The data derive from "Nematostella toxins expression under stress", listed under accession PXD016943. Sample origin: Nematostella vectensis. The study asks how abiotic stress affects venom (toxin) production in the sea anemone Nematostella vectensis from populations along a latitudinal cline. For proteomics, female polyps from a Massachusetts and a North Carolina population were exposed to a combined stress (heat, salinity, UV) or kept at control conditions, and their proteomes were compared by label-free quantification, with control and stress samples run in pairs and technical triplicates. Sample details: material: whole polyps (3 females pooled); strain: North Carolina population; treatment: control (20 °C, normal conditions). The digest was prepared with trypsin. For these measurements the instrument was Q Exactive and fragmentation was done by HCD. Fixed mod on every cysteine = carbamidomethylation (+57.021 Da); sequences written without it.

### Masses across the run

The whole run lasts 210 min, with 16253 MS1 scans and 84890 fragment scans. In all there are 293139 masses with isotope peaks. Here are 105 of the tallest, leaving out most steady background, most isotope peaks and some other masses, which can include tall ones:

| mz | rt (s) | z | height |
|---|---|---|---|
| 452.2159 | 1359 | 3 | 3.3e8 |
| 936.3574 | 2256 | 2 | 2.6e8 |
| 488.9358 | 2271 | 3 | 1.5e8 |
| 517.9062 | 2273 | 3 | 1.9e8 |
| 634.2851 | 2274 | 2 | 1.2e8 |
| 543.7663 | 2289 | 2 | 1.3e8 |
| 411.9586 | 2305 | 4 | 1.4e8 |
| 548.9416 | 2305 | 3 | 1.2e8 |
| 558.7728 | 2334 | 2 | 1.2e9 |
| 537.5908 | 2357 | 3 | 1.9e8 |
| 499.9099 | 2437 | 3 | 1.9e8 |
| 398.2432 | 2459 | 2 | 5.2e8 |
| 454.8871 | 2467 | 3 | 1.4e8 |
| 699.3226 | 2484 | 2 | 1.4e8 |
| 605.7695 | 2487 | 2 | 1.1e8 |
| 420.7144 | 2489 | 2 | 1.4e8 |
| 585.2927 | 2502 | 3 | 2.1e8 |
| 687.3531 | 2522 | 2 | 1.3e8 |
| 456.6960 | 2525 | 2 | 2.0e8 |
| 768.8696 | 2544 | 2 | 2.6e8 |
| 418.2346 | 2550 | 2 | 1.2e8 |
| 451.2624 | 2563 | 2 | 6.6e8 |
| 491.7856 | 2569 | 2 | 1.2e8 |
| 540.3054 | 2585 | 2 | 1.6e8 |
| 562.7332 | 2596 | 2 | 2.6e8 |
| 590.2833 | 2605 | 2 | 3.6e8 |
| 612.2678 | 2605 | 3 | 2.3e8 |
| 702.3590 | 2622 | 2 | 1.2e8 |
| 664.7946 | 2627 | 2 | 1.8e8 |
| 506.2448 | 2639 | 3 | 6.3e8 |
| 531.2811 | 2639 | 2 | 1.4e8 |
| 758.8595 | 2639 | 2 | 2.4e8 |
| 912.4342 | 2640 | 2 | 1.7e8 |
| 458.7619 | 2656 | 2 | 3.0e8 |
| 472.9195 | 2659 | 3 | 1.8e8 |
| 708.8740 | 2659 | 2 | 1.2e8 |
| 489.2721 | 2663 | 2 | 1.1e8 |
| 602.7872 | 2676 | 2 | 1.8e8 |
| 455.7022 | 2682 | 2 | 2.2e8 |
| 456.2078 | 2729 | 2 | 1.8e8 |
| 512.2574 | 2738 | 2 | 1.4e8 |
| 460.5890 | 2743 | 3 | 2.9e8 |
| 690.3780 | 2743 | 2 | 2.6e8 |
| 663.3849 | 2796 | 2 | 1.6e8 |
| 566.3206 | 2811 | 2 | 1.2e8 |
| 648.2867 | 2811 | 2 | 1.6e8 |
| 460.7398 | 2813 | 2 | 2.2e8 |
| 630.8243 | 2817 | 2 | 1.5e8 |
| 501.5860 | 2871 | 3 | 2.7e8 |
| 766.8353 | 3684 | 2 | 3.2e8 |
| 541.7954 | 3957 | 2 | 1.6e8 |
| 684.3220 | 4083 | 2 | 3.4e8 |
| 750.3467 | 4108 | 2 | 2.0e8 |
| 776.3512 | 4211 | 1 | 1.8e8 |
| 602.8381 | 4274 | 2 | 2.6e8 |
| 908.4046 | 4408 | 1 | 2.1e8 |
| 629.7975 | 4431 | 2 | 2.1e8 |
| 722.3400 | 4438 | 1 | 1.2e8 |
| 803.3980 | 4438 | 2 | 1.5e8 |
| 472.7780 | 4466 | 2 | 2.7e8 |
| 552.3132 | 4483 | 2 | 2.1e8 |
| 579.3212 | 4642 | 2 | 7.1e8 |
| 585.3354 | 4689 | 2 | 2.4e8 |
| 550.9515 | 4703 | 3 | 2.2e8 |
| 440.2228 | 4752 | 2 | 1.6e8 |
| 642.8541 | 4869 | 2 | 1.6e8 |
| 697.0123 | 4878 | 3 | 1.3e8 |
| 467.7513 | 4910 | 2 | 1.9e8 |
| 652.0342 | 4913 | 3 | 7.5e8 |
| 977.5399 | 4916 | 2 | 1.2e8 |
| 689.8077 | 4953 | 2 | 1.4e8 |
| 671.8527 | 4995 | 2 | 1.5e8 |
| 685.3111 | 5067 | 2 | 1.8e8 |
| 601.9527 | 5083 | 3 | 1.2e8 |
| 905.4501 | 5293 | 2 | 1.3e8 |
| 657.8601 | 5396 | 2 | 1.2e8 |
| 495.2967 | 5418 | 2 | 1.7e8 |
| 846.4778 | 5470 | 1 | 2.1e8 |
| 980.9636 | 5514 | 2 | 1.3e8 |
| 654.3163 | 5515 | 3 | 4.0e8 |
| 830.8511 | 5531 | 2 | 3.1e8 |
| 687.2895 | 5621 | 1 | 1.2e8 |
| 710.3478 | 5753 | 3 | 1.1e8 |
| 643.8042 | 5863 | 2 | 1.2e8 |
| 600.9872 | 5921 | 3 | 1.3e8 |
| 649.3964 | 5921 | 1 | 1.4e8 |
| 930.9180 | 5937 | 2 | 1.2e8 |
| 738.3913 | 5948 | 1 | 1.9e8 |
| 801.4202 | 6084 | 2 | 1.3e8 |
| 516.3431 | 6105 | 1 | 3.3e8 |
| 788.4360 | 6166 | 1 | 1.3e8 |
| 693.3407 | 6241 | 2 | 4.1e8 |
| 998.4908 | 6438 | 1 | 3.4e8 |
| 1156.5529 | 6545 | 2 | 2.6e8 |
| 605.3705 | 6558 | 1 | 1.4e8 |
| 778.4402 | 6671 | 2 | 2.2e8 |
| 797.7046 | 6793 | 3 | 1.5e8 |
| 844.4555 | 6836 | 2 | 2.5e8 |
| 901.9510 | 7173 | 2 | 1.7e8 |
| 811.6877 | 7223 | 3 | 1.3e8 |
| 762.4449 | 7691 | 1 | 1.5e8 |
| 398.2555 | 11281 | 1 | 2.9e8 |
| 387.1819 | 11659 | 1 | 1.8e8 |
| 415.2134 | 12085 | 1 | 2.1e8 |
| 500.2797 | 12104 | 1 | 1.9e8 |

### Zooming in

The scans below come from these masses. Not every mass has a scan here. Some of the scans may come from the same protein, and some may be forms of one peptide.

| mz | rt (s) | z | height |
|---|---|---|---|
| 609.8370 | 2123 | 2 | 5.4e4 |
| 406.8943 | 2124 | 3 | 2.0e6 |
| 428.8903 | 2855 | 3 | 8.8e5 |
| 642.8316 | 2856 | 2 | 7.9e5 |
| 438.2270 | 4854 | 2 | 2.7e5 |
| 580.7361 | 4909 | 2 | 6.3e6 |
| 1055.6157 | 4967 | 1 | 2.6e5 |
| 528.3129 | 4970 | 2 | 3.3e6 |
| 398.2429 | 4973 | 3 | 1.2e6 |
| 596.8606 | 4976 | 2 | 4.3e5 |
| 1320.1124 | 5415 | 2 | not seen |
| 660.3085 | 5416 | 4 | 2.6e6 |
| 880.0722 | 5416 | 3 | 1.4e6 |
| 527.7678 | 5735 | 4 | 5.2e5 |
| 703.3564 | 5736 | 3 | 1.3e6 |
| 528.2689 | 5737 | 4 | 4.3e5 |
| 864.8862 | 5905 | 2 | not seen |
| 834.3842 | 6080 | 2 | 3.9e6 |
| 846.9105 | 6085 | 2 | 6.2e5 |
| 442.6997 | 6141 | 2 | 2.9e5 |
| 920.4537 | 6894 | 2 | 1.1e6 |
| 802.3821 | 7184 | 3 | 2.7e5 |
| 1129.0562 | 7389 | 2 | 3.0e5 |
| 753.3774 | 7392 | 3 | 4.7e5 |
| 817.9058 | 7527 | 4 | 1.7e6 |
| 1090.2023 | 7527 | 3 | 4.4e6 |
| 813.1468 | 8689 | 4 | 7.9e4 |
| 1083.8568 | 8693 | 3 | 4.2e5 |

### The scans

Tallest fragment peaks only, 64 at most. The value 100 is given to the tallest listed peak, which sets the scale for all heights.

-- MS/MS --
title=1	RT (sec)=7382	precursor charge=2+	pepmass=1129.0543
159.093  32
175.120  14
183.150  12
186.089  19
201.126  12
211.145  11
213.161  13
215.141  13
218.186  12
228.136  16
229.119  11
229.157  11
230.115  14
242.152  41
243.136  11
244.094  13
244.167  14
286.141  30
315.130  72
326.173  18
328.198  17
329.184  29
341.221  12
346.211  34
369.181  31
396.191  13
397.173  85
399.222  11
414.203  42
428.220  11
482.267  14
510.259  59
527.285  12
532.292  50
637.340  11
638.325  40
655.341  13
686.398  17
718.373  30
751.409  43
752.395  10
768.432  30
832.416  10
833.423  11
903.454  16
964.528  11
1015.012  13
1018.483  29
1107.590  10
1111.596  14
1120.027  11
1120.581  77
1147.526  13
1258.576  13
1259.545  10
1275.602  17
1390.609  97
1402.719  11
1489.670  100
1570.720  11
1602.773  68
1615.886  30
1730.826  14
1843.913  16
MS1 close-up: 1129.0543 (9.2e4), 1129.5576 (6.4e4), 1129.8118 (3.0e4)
Annotated peaks:
* 346.211 = y3 +QAK
* 532.292 = y4 +W
* 718.373 = y5 +W
* 832.416 = y6 +N
* 903.454 = y7 +A
* 1018.483 = y8 +D
* 1147.526 = y9 +E
* 1390.609 = y11 +DQ
* 1489.670 = y12 +V
* 1602.773 = y13 +I
* 1730.826 = y14 +Q
* 1843.913 = y15 +L
* 186.089 = b2 +QG
* 315.130 = b3 +E
* 414.203 = b4 +V
* 527.285 = b5 +L
* 655.341 = b6 +Q
* 768.432 = b7 +I
* 201.126 = y2-NH3
* 328.198 = y3-H2O
* 329.184 = y3-NH3
* 396.191 = b4-H2O
* 397.173 = b4-NH3
* 510.259 = b5-NH3
* 637.340 = b6-H2O
* 638.325 = b6-NH3
* 751.409 = b7-NH3
* 213.161 = internal-VL
* 229.119 = internal-EV
* 242.152 = internal-LQ
* 244.094 = internal-DQ
* 286.141 = internal-GEV
* 341.221 = internal-VLQ
* 159.093 = imm W
* 833.423 = y6 M+1
Possible identities:
#1 QGEVLQIVDQEDANWWQAK, very strong
Protein: Membrane palmitoylated protein 2 (NEMVEDRAFT_v1g116416, A7SFE0)

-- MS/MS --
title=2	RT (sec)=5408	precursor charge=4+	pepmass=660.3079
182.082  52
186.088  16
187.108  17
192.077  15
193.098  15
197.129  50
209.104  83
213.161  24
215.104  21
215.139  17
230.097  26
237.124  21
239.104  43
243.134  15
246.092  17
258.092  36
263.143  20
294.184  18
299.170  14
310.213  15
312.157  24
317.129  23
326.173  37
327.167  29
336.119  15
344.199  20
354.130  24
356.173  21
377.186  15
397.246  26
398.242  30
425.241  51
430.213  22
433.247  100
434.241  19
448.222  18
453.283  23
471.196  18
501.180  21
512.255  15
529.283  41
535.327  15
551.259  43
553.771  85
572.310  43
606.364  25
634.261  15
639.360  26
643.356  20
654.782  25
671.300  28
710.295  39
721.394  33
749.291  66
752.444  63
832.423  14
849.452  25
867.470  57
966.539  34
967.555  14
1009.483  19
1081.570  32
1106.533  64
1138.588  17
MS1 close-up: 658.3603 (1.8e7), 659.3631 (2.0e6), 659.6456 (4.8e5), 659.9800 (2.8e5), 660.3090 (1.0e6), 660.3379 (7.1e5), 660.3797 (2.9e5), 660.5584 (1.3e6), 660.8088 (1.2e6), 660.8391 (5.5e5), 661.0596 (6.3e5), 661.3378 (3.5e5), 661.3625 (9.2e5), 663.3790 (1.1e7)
Annotated peaks:
* 294.184 = y2 +FK
* 535.327 = y5 +GLA
* 606.364 = y6 +A
* 721.394 = y7 +D
* 849.452 = y8 +Q
* 1009.483 = y9 +C
* 1106.533 = y10 +P
* 553.771 = y10^2
* 209.104 = b2 +AH
* 356.173 = b3 +F
* 471.196 = b4 +D
* 634.261 = b5 +Y
* 749.291 = b6 +D
* 710.295 = b12^2
* 832.423 = y8-NH3
* 501.180 = internal-PCQD
* 671.300 = internal-PSKDDQ
Possible identities:
#1 AHFDYDPSKDDQIPCQDAGLAFK, very strong
Protein: Membrane palmitoylated protein 2 (NEMVEDRAFT_v1g116416, A7SFE0)

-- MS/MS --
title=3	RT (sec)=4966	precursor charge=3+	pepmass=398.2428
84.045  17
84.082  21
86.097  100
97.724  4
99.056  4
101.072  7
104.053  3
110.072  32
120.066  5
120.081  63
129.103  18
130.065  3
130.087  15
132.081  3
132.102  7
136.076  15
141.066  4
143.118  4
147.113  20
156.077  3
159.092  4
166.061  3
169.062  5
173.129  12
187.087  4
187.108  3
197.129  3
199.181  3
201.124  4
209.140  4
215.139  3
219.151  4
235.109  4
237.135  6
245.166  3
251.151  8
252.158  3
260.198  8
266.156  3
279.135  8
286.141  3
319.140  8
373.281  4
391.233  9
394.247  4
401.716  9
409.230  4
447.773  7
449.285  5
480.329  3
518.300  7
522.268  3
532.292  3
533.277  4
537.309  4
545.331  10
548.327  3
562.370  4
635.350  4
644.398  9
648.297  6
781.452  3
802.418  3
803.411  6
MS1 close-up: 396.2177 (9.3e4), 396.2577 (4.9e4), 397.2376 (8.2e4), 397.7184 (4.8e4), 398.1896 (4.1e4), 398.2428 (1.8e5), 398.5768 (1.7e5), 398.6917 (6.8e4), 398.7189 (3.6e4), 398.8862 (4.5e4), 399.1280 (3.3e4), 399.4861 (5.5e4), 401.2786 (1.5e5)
Annotated peaks:
* 147.113 = y1 +K
* 260.198 = y2 +I
* 373.281 = y3 +I
* 545.331 = y5 +GD
* 644.398 = y6 +V
* 781.452 = y7 +H
* 391.233 = y7^2
* 447.773 = y8^2 +L
* 129.103 = y1-H2O
* 130.087 = y1-NH3
* 169.062 = b2-NH3
* 394.247 = b4-H2O
* 532.292 = b5-NH3
* 266.156 = b5-H2O^2
* 802.418 = b8-H2O
* 803.411 = b8-NH3
* 401.716 = b8-H2O^2
* 101.072 = a1
* 209.140 = internal-HV-CO
* 237.135 = internal-HV
* 251.151 = internal-LH
* 286.141 = internal-GDI
* 84.045 = imm Q-NH3
* 84.082 = imm K-NH3
* 86.097 = imm L/I
* 110.072 = imm H
Possible identities:
#1 QGLLHVGDIIK, very strong
Protein: Membrane palmitoylated protein 2 (NEMVEDRAFT_v1g116416, A7SFE0)

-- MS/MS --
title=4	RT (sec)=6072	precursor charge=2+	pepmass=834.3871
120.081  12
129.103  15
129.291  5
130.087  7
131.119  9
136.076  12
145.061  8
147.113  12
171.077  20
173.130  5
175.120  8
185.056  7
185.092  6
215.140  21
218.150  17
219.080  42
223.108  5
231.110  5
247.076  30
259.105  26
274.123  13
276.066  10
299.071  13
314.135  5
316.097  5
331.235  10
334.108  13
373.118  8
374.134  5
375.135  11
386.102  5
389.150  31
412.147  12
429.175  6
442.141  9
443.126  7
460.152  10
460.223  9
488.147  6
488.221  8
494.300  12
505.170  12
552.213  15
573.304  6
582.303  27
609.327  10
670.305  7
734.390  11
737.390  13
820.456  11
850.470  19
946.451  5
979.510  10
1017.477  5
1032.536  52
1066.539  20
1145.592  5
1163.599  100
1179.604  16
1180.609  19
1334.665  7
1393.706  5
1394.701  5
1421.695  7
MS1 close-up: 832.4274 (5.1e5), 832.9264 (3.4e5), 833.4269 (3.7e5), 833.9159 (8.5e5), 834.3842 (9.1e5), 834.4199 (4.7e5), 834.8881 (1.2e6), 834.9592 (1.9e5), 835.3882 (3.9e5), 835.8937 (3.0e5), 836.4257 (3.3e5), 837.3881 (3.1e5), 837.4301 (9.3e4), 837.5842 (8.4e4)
Annotated peaks:
* 147.113 = y1 +K
* 218.150 = y2 +A
* 331.235 = y3 +L
* 494.300 = y4 +Y
* 609.327 = y5 +D
* 737.390 = y6 +Q
* 850.470 = y7 +L
* 979.510 = y8 +E
* 1066.539 = y9 +S
* 1163.599 = y10 +P
* 582.303 = y10^2
* 1334.665 = y12 +GN
* 1421.695 = y13 +S
* 247.076 = b2 +DM
* 334.108 = b3 +S
* 505.170 = b5 +GN
* 129.103 = y1-H2O
* 130.087 = y1-NH3
* 1145.592 = y10-H2O
* 316.097 = b3-H2O
* 373.118 = b4-H2O
* 488.147 = b5-NH3
* 219.080 = a2
* 145.061 = internal-SG
* 185.092 = internal-PS
* 259.105 = internal-SGN
* 314.135 = internal-PSE
* 670.305 = internal-PSELQD
* 136.076 = imm Y
Possible identities:
#1 DMSGNPSELQDYLAK, very strong
Protein: Membrane palmitoylated protein 2 (NEMVEDRAFT_v1g116416, A7SFE0)

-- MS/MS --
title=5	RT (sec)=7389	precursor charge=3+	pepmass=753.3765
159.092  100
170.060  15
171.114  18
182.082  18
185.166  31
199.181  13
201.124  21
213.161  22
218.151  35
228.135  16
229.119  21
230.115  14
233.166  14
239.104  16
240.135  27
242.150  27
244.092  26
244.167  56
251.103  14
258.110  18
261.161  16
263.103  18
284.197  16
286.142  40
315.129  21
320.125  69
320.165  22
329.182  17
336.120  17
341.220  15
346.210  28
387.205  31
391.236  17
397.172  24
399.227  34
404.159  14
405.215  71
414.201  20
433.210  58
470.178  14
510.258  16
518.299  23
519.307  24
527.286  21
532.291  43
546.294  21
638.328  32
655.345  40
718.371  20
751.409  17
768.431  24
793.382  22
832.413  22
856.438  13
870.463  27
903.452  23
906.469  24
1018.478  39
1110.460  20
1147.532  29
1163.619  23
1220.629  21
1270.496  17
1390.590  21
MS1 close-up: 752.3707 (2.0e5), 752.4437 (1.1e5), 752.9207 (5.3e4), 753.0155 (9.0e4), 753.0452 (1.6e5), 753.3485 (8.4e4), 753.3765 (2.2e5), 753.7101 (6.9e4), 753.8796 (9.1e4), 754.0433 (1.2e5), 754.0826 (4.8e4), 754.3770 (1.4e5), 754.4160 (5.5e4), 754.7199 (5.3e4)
Annotated peaks:
* 218.151 = y2 +AK
* 346.210 = y3 +Q
* 532.291 = y4 +W
* 718.371 = y5 +W
* 832.413 = y6 +N
* 903.452 = y7 +A
* 1018.478 = y8 +D
* 1147.532 = y9 +E
* 315.129 = b3 +QGE
* 414.201 = b4 +V
* 527.286 = b5 +L
* 655.345 = b6 +Q
* 768.431 = b7 +I
* 201.124 = y2-NH3
* 329.182 = y3-NH3
* 397.172 = b4-NH3
* 510.258 = b5-NH3
* 751.409 = b7-NH3
* 286.142 = internal-GEV
* 341.220 = internal-VLQ
* 399.227 = internal-GEVL
* 159.092 = imm W
Possible identities:
#1 QGEVLQIVDQEDANWWQAK as its M+1 isotope, very strong
Protein: Membrane palmitoylated protein 2 (NEMVEDRAFT_v1g116416, A7SFE0)

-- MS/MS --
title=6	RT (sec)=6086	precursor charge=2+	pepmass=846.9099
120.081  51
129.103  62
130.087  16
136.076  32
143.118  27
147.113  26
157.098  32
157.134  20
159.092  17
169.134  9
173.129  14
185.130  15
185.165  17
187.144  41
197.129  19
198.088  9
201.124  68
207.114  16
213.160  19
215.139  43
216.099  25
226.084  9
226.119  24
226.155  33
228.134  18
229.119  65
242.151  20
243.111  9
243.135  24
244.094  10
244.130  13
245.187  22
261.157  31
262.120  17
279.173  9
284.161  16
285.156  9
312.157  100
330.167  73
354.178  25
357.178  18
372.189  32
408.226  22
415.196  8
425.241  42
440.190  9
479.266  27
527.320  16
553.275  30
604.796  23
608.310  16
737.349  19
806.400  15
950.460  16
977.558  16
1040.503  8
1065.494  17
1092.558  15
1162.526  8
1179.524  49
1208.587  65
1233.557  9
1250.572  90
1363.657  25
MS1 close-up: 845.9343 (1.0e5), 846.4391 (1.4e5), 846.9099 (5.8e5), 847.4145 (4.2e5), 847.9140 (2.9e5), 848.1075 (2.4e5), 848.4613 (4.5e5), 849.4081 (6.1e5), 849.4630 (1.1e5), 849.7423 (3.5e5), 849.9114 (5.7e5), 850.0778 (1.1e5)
Annotated peaks:
* 147.113 = y1 +K
* 261.157 = y2 +N
* 408.226 = y3 +F
* 479.266 = y4 +A
* 608.310 = y5 +E
* 737.349 = y6 +E
* 950.460 = y8 +NV
* 1065.494 = y9 +D
* 1179.524 = y10 +N
* 1250.572 = y11 +A
* 1363.657 = y12 +I
* 229.119 = b2 +DL
* 330.167 = b3 +T
* 129.103 = y1-H2O
* 130.087 = y1-NH3
* 244.130 = y2-NH3
* 1233.557 = y11-NH3
* 312.157 = b3-H2O
* 425.241 = b4-H2O
* 201.124 = a2
* 157.134 = internal-IA-CO
* 185.130 = internal-IA
* 187.144 = internal-LT-CO
* 197.129 = internal-LT-H2O
* 215.139 = internal-LT
* 262.120 = internal-FN
* 120.081 = imm F
Possible identities:
#1 DLTIANDNVEEAFNK, very strong
Protein: Membrane palmitoylated protein 2 (NEMVEDRAFT_v1g116416, A7SFE0)

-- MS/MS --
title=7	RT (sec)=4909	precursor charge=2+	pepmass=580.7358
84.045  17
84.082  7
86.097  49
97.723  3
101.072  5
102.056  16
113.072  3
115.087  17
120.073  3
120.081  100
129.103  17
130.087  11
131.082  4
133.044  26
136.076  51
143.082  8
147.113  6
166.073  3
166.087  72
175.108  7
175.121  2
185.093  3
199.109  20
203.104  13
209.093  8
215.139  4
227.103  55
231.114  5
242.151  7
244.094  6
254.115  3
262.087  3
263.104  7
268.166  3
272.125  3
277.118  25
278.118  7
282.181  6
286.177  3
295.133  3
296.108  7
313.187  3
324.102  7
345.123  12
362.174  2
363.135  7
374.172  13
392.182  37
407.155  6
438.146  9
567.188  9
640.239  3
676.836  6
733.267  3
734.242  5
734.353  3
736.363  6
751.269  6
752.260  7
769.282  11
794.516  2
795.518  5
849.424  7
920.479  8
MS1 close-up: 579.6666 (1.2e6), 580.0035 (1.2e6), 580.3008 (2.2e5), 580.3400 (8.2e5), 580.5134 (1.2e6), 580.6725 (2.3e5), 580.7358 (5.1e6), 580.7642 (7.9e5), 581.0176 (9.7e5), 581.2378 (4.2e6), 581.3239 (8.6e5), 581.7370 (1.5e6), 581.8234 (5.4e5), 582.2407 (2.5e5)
Annotated peaks: nothing assigned
Possible identities: not identified

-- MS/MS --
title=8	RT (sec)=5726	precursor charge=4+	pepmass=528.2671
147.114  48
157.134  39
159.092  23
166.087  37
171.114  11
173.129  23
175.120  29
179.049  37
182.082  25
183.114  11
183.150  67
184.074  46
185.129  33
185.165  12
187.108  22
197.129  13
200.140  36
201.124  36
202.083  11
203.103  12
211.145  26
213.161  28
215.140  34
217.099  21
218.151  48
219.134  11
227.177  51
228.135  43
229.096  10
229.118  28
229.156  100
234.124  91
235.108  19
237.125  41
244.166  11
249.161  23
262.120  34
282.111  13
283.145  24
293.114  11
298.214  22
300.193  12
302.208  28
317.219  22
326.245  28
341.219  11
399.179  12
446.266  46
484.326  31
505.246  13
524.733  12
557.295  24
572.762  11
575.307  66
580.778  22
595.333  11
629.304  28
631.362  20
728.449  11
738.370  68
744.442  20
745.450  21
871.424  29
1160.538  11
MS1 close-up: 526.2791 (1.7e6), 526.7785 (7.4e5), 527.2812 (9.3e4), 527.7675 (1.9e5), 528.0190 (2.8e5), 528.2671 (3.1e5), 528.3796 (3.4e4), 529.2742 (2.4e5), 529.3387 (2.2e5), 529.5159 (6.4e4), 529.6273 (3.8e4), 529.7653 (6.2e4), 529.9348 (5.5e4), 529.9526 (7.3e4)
Annotated peaks:
* 147.114 = y1 +K
* 218.151 = y2 +A
* 317.219 = y3 +V
* 446.266 = y4 +E
* 575.307 = y5 +E
* 738.370 = y6 +Y
* 262.120 = b2 +NF
* 1160.538 = b9
* 580.778 = b9^2
* 629.304 = b10^2 +P
* 200.140 = y2-H2O
* 201.124 = y2-NH3
* 300.193 = y3-NH3
* 557.295 = y5-H2O
* 234.124 = a2
Possible identities:
#1 NFDFEKHELPIYEEVAK as its M+2 isotope, very strong
Protein: Membrane palmitoylated protein 2 (NEMVEDRAFT_v1g116416, A7SFE0)

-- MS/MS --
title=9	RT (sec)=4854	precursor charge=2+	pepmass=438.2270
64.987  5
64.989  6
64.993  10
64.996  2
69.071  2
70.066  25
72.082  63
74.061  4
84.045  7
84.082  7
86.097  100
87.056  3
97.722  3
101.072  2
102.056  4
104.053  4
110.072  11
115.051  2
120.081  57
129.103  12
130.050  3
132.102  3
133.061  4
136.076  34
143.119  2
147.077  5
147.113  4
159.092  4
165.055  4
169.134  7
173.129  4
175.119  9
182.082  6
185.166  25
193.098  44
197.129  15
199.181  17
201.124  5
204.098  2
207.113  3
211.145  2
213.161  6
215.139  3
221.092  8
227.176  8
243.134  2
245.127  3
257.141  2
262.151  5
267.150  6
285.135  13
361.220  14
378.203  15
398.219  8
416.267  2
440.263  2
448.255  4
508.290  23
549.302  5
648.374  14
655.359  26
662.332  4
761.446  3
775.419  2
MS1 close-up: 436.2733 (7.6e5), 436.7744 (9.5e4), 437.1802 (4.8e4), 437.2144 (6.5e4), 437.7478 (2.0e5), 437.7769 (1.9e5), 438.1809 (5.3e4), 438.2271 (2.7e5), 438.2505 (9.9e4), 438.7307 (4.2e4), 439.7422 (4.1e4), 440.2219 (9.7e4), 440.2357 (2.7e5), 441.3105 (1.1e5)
Annotated peaks:
* 175.119 = y1 +R
* 262.151 = y2 +S
* 361.220 = y3 +V
* 508.290 = y4 +F
* 655.359 = y5 +F
* 221.092 = b2 +GY
* 245.127 = y2-NH3
* 193.098 = a2
* 72.082 = imm V
* 120.081 = imm F
* 136.076 = imm Y
Possible identities:
#1 GYFFVSR, strong
Protein: Membrane palmitoylated protein 2 (NEMVEDRAFT_v1g116416, A7SFE0)

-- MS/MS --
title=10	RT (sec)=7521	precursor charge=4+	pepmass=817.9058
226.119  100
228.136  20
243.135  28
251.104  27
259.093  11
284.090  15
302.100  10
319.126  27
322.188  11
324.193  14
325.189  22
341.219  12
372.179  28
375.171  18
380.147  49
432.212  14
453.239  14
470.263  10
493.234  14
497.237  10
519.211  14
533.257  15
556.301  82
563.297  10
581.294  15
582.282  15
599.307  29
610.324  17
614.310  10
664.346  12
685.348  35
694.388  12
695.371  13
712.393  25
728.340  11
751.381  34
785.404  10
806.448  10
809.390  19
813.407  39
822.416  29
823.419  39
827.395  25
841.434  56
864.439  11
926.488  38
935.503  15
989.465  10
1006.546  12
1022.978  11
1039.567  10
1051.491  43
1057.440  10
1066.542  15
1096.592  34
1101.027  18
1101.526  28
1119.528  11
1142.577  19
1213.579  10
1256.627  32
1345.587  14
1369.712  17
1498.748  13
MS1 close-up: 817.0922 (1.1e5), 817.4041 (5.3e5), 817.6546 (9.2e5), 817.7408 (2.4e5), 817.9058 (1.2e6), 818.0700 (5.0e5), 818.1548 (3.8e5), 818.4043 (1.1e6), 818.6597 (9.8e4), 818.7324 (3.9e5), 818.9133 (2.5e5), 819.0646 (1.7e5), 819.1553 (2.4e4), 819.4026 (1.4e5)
Annotated peaks:
* 322.188 = y2 +FR
* 556.301 = y4 +PH
* 685.348 = y5 +E
* 813.407 = y6 +Q
* 926.488 = y7 +L
* 1039.567 = y8 +L
* 1096.592 = y9 +G
* 1256.627 = y10 +C
* 1369.712 = y11 +L
* 1498.748 = y12 +E
* 785.404 = y13^2 +A
* 864.439 = y15^2 +SA
* 1022.978 = y18^2 +SDD
* 1051.491 = y19^2 +G
* 1101.027 = y20^2 +V
* 1213.579 = y22^2 +PQ
* 809.390 = y22^3
* 228.136 = b2 +QV
* 341.219 = b3 +L
* 470.263 = b4 +E
* 599.307 = b5 +E
* 712.393 = b6 +L
* 841.434 = b7 +E
* 1066.542 = b9 +PQ
* 324.193 = b3-NH3
* 453.239 = b4-NH3
* 581.294 = b5-H2O
* 582.282 = b5-NH3
* 694.388 = b6-H2O
* 695.371 = b6-NH3
* 823.419 = b7-H2O
* 226.119 = internal-PQ
* 243.135 = internal-LE
* 259.093 = internal-EE
* 325.189 = internal-PQV
* 372.179 = internal-LEE
* 1101.526 = y20^2 M+1
Possible identities:
#1 QVLEELEPQVGSDDSAAELCGLLQEPHFR as its M+2 isotope, very strong
Protein: Membrane palmitoylated protein 2 (NEMVEDRAFT_v1g116416, A7SFE0)

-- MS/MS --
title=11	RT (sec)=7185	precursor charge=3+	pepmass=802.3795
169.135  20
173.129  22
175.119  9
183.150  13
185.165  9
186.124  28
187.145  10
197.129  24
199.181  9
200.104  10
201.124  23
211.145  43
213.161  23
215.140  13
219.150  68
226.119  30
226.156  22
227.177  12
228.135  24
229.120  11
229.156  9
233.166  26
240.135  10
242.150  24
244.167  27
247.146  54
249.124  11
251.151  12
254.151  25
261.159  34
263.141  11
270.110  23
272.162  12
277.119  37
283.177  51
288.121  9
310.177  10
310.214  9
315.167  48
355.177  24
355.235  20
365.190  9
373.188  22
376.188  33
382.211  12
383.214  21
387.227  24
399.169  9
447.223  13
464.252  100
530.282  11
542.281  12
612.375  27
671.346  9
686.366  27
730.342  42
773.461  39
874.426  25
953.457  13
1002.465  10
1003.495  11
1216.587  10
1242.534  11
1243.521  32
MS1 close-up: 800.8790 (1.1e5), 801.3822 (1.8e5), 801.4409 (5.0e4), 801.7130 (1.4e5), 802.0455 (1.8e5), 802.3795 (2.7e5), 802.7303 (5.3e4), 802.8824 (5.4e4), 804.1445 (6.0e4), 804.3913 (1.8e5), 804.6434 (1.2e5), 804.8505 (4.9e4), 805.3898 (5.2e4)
Annotated peaks: nothing assigned
Possible identities: not identified

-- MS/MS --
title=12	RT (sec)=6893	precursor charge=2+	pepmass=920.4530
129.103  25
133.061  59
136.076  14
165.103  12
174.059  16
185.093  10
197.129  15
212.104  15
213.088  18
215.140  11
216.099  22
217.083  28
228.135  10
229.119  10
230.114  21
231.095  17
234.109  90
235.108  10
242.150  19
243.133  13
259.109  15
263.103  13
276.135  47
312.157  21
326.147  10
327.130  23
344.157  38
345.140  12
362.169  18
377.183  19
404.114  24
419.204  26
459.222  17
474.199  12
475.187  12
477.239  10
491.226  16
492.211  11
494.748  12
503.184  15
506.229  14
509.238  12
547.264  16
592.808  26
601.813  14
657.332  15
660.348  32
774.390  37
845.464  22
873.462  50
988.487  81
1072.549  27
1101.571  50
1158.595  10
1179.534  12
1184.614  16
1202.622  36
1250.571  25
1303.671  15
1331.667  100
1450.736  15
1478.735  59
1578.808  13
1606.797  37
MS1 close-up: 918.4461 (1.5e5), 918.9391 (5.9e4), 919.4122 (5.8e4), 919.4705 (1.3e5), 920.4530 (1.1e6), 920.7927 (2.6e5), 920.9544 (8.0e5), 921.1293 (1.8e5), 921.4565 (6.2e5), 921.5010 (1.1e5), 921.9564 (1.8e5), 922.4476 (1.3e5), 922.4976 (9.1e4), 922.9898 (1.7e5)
Annotated peaks:
* 1179.534 = y10
* 1250.571 = y11 +A
* 263.103 = b2 +FD
* 477.239 = b4 +LT
* 129.103 = y1-H2O
* 459.222 = b4-H2O
* 235.108 = a2
Possible identities:
#1 FDLTIANDNVEEAFNK, weak
Protein: Membrane palmitoylated protein 2 (NEMVEDRAFT_v1g116416, A7SFE0), if the peptide is right

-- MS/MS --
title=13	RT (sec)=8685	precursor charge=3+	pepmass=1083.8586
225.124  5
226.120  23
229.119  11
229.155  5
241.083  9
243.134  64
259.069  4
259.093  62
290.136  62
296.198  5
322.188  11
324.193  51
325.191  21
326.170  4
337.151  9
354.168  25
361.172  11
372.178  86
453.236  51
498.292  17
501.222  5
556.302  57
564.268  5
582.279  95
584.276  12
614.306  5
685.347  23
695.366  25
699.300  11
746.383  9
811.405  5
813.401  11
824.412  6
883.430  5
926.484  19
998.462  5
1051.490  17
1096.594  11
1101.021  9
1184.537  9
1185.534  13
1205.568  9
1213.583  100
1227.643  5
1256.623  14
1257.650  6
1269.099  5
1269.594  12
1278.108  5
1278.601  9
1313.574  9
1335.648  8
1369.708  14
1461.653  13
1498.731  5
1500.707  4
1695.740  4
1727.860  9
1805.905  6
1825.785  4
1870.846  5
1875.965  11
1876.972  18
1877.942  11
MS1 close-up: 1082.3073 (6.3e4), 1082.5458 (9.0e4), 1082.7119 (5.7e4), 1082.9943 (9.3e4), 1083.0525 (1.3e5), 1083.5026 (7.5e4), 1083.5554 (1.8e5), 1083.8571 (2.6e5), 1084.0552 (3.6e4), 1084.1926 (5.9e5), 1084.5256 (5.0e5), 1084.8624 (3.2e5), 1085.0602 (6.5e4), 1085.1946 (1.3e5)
Annotated peaks:
* 322.188 = y2 +FR
* 556.302 = y4 +PH
* 685.347 = y5 +E
* 813.401 = y6 +Q
* 926.484 = y7 +L
* 1096.594 = y9 +GL
* 1256.623 = y10 +C
* 1369.708 = y11 +L
* 1727.860 = y15
* 1051.490 = y19^2
* 1101.021 = y20^2 +V
* 1213.583 = y22^2 +PQ
* 1278.108 = y23^2 +E
* 324.193 = b3 +(-17.03)-QVL
* 453.236 = b4 +E
* 582.279 = b5 +E
* 695.366 = b6 +L
* 824.412 = b7 +E
* 1269.099 = y23-H2O^2
* 1269.594 = y23-NH3^2
* 564.268 = b5-H2O
* 296.198 = a3
* 225.124 = internal-LE-H2O
* 226.120 = internal-PQ
* 241.083 = internal-EE-H2O
* 243.134 = internal-LE
* 259.093 = internal-EE
* 325.191 = internal-PQV
* 354.168 = internal-LEE-H2O
* 372.178 = internal-LEE
* 501.222 = internal-EELE
* 1278.601 = y23^2 M+1
Possible identities:
#1 (-17.03)-QVLEELEPQVGSDDSAAELCGLLQEPHFR, very strong
Protein: Membrane palmitoylated protein 2 (NEMVEDRAFT_v1g116416, A7SFE0)

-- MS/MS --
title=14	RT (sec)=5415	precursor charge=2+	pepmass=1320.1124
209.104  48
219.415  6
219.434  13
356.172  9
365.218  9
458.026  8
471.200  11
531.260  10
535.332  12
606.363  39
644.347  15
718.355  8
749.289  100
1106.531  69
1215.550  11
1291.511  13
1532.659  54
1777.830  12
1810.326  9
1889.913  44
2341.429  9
Annotated peaks:
* 365.218 = y3 +AFK
* 606.363 = y6 +AGL
* 1106.531 = y10
* 1889.913 = y17
* 1215.550 = y21^2
* 209.104 = b2 +AH
* 356.172 = b3 +F
* 471.200 = b4 +D
* 749.289 = b6 +YD
* 1291.511 = b11
* 1532.659 = b13 +QI
Possible identities:
#1 AHFDYDPSKDDQIPCQDAGLAFK as its M+1 isotope, strong
Protein: Membrane palmitoylated protein 2 (NEMVEDRAFT_v1g116416, A7SFE0)

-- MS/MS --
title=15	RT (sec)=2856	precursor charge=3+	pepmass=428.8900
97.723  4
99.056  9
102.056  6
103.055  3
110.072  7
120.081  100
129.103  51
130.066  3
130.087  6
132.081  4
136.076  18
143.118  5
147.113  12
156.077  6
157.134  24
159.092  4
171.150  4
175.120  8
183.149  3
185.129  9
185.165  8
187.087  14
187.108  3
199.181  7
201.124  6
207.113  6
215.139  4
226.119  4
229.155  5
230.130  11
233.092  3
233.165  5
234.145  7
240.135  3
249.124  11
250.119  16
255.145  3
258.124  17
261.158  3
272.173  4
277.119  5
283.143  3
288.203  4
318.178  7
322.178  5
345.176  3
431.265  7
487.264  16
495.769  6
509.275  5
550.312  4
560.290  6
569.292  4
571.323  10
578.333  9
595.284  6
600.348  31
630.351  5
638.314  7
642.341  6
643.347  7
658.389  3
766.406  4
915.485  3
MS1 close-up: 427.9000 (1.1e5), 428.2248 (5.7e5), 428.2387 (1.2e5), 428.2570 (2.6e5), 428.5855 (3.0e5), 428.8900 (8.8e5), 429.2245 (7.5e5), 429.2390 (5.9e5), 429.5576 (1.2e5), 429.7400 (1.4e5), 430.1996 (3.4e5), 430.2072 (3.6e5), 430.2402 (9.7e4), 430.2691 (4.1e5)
Annotated peaks:
* 147.113 = y1 +K
* 234.145 = y2 +S
* 509.275 = y4 +FQ
* 638.314 = y5 +E
* 766.406 = y6 +K
* 569.292 = y9^2 +EEL
* 277.119 = b2 +FE
* 129.103 = y1-H2O
* 130.087 = y1-NH3
* 345.176 = y3-NH3
* 495.769 = y8-H2O^2
* 560.290 = y9-H2O^2
* 249.124 = a2
* 102.056 = imm E
* 120.081 = imm F
Possible identities:
#1 FEELKEFQSK, strong
Protein: Membrane palmitoylated protein 2 (NEMVEDRAFT_v1g116416, A7SFE0)

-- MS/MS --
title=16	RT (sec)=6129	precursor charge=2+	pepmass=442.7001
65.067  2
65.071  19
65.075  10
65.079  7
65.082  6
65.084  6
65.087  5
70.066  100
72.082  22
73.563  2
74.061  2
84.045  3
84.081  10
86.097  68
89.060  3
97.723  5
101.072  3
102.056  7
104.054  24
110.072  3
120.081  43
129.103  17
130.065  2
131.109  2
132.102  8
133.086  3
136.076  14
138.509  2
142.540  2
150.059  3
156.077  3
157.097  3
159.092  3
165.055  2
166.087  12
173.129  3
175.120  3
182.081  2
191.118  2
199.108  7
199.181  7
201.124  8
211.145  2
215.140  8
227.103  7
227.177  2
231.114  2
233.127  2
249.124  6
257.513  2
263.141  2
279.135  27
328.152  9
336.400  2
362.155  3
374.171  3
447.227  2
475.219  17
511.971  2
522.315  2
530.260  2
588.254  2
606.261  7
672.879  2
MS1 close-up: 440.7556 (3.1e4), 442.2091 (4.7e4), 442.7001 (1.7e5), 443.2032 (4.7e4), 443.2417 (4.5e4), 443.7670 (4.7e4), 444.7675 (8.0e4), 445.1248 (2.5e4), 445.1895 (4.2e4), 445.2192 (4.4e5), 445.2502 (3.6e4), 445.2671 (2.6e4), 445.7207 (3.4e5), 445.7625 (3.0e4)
Annotated peaks:
* 182.081 = y1 +Y
* 279.135 = y2 +P
* 199.108 = b2 +TP
* 328.152 = b3 +E
* 475.219 = b4 +F
* 606.261 = b5 +M
* 588.254 = b5-H2O
* 74.061 = a1
* 447.227 = a4
* 227.103 = internal-PE
* 374.171 = internal-PEF
* 70.066 = imm P
* 84.045 = imm E-H2O
* 102.056 = imm E
* 104.054 = imm M
* 120.081 = imm F
* 136.076 = imm Y
Possible identities:
#1 TPEFMPY, strong
Protein: Membrane palmitoylated protein 2 (NEMVEDRAFT_v1g116416, A7SFE0)

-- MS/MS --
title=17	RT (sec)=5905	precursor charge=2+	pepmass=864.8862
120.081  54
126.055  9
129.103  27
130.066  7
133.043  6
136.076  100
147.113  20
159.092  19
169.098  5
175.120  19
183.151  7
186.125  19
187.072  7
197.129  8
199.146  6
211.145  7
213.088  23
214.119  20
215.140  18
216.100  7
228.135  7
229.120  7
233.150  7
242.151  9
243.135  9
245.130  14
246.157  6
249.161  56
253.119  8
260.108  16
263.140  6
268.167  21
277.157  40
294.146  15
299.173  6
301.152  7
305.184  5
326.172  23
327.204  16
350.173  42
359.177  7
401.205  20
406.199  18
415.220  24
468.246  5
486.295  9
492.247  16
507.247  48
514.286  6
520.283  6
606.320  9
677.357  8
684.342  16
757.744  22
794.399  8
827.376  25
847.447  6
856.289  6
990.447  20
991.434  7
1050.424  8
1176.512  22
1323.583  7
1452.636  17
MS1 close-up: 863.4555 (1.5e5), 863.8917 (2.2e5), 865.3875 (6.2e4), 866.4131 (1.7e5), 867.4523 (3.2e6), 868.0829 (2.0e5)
Annotated peaks:
* 147.113 = y1 +K
* 305.184 = y3 +GT
* 468.246 = y4 +Y
* 827.376 = y8
* 990.447 = y9 +Y
* 1176.512 = y11 +GE
* 1323.583 = y12 +F
* 1452.636 = y13 +E
* 277.157 = b2 +YL
* 406.199 = b3 +E
* 129.103 = y1-H2O
* 249.161 = a2
* 120.081 = imm F
* 136.076 = imm Y
Possible identities:
#1 YLEFGEYGGNMYGTK, very strong
Protein: Membrane palmitoylated protein 2 (NEMVEDRAFT_v1g116416, A7SFE0)

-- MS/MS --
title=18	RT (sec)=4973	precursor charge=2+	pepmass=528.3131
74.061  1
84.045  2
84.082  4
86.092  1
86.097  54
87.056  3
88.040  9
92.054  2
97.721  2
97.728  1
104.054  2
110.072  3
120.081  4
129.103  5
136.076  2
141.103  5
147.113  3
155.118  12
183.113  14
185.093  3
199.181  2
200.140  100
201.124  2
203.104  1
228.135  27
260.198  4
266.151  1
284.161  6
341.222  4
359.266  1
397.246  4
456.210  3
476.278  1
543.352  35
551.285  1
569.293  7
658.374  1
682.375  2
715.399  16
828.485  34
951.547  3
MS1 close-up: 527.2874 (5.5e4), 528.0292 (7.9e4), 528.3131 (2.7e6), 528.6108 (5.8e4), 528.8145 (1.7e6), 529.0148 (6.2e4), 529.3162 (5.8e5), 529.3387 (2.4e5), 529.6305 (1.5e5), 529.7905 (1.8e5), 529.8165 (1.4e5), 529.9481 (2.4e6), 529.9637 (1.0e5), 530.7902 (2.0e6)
Annotated peaks:
* 147.113 = y1 +K
* 260.198 = y2 +L
* 359.266 = y3 +V
* 543.352 = y5 +PS
* 658.374 = y6 +D
* 715.399 = y7 +G
* 828.485 = y8 +L
* 228.135 = b2 +NI
* 341.222 = b3 +L
* 129.103 = y1-H2O
* 87.056 = a1
* 200.140 = a2
* 185.093 = internal-PS
* 266.151 = internal-PSV-H2O
* 284.161 = internal-PSV
* 397.246 = internal-PSVL
* 84.082 = imm K-NH3
* 86.097 = imm L/I
* 88.040 = imm D
Possible identities:
#1 NILGDPSVLK, very strong
Protein: Membrane palmitoylated protein 2 (NEMVEDRAFT_v1g116416, A7SFE0)

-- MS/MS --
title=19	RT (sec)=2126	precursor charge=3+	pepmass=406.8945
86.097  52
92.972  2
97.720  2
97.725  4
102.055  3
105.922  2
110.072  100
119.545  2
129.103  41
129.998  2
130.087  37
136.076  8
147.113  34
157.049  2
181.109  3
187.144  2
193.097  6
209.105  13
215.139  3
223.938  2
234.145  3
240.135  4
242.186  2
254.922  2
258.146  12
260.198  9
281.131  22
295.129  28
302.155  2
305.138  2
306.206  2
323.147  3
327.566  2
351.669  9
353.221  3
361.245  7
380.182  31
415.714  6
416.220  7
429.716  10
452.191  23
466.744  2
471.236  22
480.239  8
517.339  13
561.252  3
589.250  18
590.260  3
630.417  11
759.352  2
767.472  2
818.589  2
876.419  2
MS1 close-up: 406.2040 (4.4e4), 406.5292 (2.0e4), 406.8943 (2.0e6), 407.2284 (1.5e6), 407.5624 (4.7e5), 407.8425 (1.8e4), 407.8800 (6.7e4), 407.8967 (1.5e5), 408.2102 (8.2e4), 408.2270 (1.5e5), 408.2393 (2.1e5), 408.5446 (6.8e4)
Annotated peaks:
* 147.113 = y1 +K
* 260.198 = y2 +L
* 361.245 = y3 +T
* 517.339 = y5 +GV
* 630.417 = y6 +L
* 767.472 = y7 +H
* 209.105 = b2 +HA
* 323.147 = b3 +N
* 452.191 = b4 +E
* 589.250 = b5 +H
* 295.129 = b5^2
* 351.669 = b6^2 +L
* 759.352 = b7 +G
* 380.182 = b7^2
* 429.716 = b8^2 +V
* 480.239 = b9^2 +T
* 129.103 = y1-H2O
* 130.087 = y1-NH3
* 242.186 = y2-H2O
* 305.138 = b3-H2O
* 471.236 = b9-H2O^2
* 181.109 = a2
* 561.252 = a5
* 187.144 = internal-TL-CO
* 215.139 = internal-TL
* 240.135 = internal-GVT-H2O
* 258.146 = internal-GVT
* 86.097 = imm L/I
* 102.055 = imm E
* 110.072 = imm H
Possible identities:
#1 HANEHLGVTLK, very strong
Protein: Membrane palmitoylated protein 2 (NEMVEDRAFT_v1g116416, A7SFE0)

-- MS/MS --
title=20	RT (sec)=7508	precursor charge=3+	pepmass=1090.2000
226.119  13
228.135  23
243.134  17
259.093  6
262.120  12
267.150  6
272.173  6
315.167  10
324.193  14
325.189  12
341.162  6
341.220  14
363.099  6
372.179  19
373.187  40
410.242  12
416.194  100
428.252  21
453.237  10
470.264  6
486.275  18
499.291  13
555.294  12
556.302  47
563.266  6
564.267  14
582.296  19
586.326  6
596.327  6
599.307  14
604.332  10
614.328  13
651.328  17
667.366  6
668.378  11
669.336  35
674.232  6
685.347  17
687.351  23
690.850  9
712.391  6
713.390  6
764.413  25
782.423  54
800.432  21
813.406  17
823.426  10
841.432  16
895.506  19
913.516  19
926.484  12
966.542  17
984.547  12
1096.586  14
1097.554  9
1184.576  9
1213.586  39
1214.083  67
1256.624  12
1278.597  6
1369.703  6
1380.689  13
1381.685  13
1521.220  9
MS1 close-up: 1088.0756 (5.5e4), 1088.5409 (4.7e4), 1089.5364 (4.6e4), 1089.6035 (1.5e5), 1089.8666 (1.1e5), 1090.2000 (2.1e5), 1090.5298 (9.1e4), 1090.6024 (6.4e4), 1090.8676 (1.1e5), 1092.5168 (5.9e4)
Annotated peaks:
* 556.302 = y4
* 685.347 = y5 +E
* 813.406 = y6 +Q
* 926.484 = y7 +L
* 1096.586 = y9 +GL
* 1256.624 = y10 +C
* 1369.703 = y11 +L
* 1213.586 = y22^2
* 228.135 = b2 +QV
* 341.220 = b3 +L
* 470.264 = b4 +E
* 599.307 = b5 +E
* 712.391 = b6 +L
* 841.432 = b7 +E
* 324.193 = b3-NH3
* 453.237 = b4-NH3
* 823.426 = b7-H2O
* 325.189 = internal-PQV
* 372.179 = internal-LEE
* 713.390 = b6 M+1
* 1214.083 = y22^2 M+1
Possible identities:
#1 QVLEELEPQVGSDDSAAELCGLLQEPHFR as its M+2 isotope, weak
#2 QVLEELEPQ(+0.98)VGSDDSAAELCGLLQEPHFR as its M+1 isotope, very weak
A deamidated peptide is hard to tell from a heavier isotope of the unmodified one.
Protein: Membrane palmitoylated protein 2 (NEMVEDRAFT_v1g116416, A7SFE0)

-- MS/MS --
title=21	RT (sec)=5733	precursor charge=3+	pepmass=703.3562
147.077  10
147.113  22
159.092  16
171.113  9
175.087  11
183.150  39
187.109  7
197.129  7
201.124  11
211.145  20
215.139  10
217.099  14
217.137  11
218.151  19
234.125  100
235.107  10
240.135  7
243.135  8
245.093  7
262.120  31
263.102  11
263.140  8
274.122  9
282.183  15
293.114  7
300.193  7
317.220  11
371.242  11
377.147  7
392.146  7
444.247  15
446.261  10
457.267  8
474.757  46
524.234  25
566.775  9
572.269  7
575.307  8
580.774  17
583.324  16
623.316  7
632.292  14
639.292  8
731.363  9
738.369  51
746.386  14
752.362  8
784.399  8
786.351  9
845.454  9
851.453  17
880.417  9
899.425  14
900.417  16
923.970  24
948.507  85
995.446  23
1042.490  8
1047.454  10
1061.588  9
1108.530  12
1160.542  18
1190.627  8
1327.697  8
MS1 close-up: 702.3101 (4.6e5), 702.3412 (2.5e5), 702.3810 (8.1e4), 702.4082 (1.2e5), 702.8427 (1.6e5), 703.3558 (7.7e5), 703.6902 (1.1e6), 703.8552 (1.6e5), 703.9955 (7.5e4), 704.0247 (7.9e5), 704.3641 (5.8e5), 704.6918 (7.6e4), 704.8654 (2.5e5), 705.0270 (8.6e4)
Annotated peaks:
* 147.113 = y1 +K
* 218.151 = y2 +A
* 317.220 = y3 +V
* 446.261 = y4 +E
* 575.307 = y5 +E
* 738.369 = y6 +Y
* 851.453 = y7 +I
* 948.507 = y8 +P
* 474.757 = y8^2
* 1061.588 = y9 +L
* 1190.627 = y10 +E
* 1327.697 = y11 +H
* 923.970 = y15^2
* 262.120 = b2 +NF
* 377.147 = b3 +D
* 1047.454 = b8
* 524.234 = b8^2
* 1160.542 = b9 +L
* 580.774 = b9^2
* 201.124 = y2-NH3
* 300.193 = y3-NH3
* 245.093 = b2-NH3
* 234.125 = a2
* 171.113 = internal-VA
* 183.150 = internal-LP-CO
* 211.145 = internal-LP
* 215.139 = internal-EL-CO
* 235.107 = internal-FD-CO
* 243.135 = internal-EL
* 263.102 = internal-FD
* 293.114 = internal-YE
* 392.146 = internal-DFE
* 632.292 = internal-PIYEE
* 731.363 = internal-PIYEEV
Possible identities:
#1 NFDFEKHELPIYEEVAK, very strong
Protein: Membrane palmitoylated protein 2 (NEMVEDRAFT_v1g116416, A7SFE0)

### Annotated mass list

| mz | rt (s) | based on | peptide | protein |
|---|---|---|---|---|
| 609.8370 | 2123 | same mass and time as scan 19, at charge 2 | HANEHLGVTLK | Membrane palmitoylated protein 2 (A7SFE0) |
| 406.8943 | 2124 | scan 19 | HANEHLGVTLK | Membrane palmitoylated protein 2 (A7SFE0) |
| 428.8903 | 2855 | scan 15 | FEELKEFQSK | Membrane palmitoylated protein 2 (A7SFE0) |
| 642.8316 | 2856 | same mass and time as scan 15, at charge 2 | FEELKEFQSK | Membrane palmitoylated protein 2 (A7SFE0) |
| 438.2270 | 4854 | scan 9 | GYFFVSR | Membrane palmitoylated protein 2 (A7SFE0) |
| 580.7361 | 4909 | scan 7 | unknown | - |
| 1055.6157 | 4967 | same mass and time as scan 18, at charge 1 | NILGDPSVLK | Membrane palmitoylated protein 2 (A7SFE0) |
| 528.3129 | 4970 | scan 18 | NILGDPSVLK | Membrane palmitoylated protein 2 (A7SFE0) |
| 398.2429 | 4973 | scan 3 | QGLLHVGDIIK | Membrane palmitoylated protein 2 (A7SFE0) |
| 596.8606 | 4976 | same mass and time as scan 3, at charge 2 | QGLLHVGDIIK | Membrane palmitoylated protein 2 (A7SFE0) |
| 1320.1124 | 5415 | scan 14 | AHFDYDPSKDDQIPCQDAGLAFK as its M+1 isotope | Membrane palmitoylated protein 2 (A7SFE0) |
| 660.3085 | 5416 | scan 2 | AHFDYDPSKDDQIPCQDAGLAFK | Membrane palmitoylated protein 2 (A7SFE0) |
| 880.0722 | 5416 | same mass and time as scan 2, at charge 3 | AHFDYDPSKDDQIPCQDAGLAFK | Membrane palmitoylated protein 2 (A7SFE0) |
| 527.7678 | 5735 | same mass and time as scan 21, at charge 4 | NFDFEKHELPIYEEVAK | Membrane palmitoylated protein 2 (A7SFE0) |
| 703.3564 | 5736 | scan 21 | NFDFEKHELPIYEEVAK | Membrane palmitoylated protein 2 (A7SFE0) |
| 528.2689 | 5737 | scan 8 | NFDFEKHELPIYEEVAK as its M+2 isotope | Membrane palmitoylated protein 2 (A7SFE0) |
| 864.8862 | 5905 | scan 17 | YLEFGEYGGNMYGTK | Membrane palmitoylated protein 2 (A7SFE0) |
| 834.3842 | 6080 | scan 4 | DMSGNPSELQDYLAK | Membrane palmitoylated protein 2 (A7SFE0) |
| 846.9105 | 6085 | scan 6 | DLTIANDNVEEAFNK | Membrane palmitoylated protein 2 (A7SFE0) |
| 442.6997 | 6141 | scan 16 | TPEFMPY | Membrane palmitoylated protein 2 (A7SFE0) |
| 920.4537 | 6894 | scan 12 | FDLTIANDNVEEAFNK (uncertain) | Membrane palmitoylated protein 2 (A7SFE0), if the peptide is right |
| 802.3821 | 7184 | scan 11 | unknown | - |
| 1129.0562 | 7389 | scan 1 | QGEVLQIVDQEDANWWQAK | Membrane palmitoylated protein 2 (A7SFE0) |
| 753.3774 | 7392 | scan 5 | QGEVLQIVDQEDANWWQAK as its M+1 isotope | Membrane palmitoylated protein 2 (A7SFE0) |
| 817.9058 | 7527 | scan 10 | QVLEELEPQVGSDDSAAELCGLLQEPHFR as its M+2 isotope | Membrane palmitoylated protein 2 (A7SFE0) |
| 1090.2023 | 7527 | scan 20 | QVLEELEPQVGSDDSAAELCGLLQEPHFR as its M+2 isotope (uncertain) | Membrane palmitoylated protein 2 (A7SFE0) |
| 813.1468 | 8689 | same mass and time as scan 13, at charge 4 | (-17.03)-QVLEELEPQVGSDDSAAELCGLLQEPHFR | Membrane palmitoylated protein 2 (A7SFE0) |
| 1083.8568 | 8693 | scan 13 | (-17.03)-QVLEELEPQVGSDDSAAELCGLLQEPHFR | Membrane palmitoylated protein 2 (A7SFE0) |

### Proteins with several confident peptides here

- Scans 1, 2, 3, 4, 5, 6, 8, 9, 10, 13, 14, 15, 16, 17, 18, 19, 20 and 21: 13 peptides of Membrane palmitoylated protein 2 (NEMVEDRAFT_v1g116416, A7SFE0). These scans cover residues 4-13, 39-67, 110-120, 140-150, 156-170, 196-237, 287-303, 357-363, 375-389, 417-423, 432-441 and 476-490 of its 511 residues. Scan 12 may belong here too.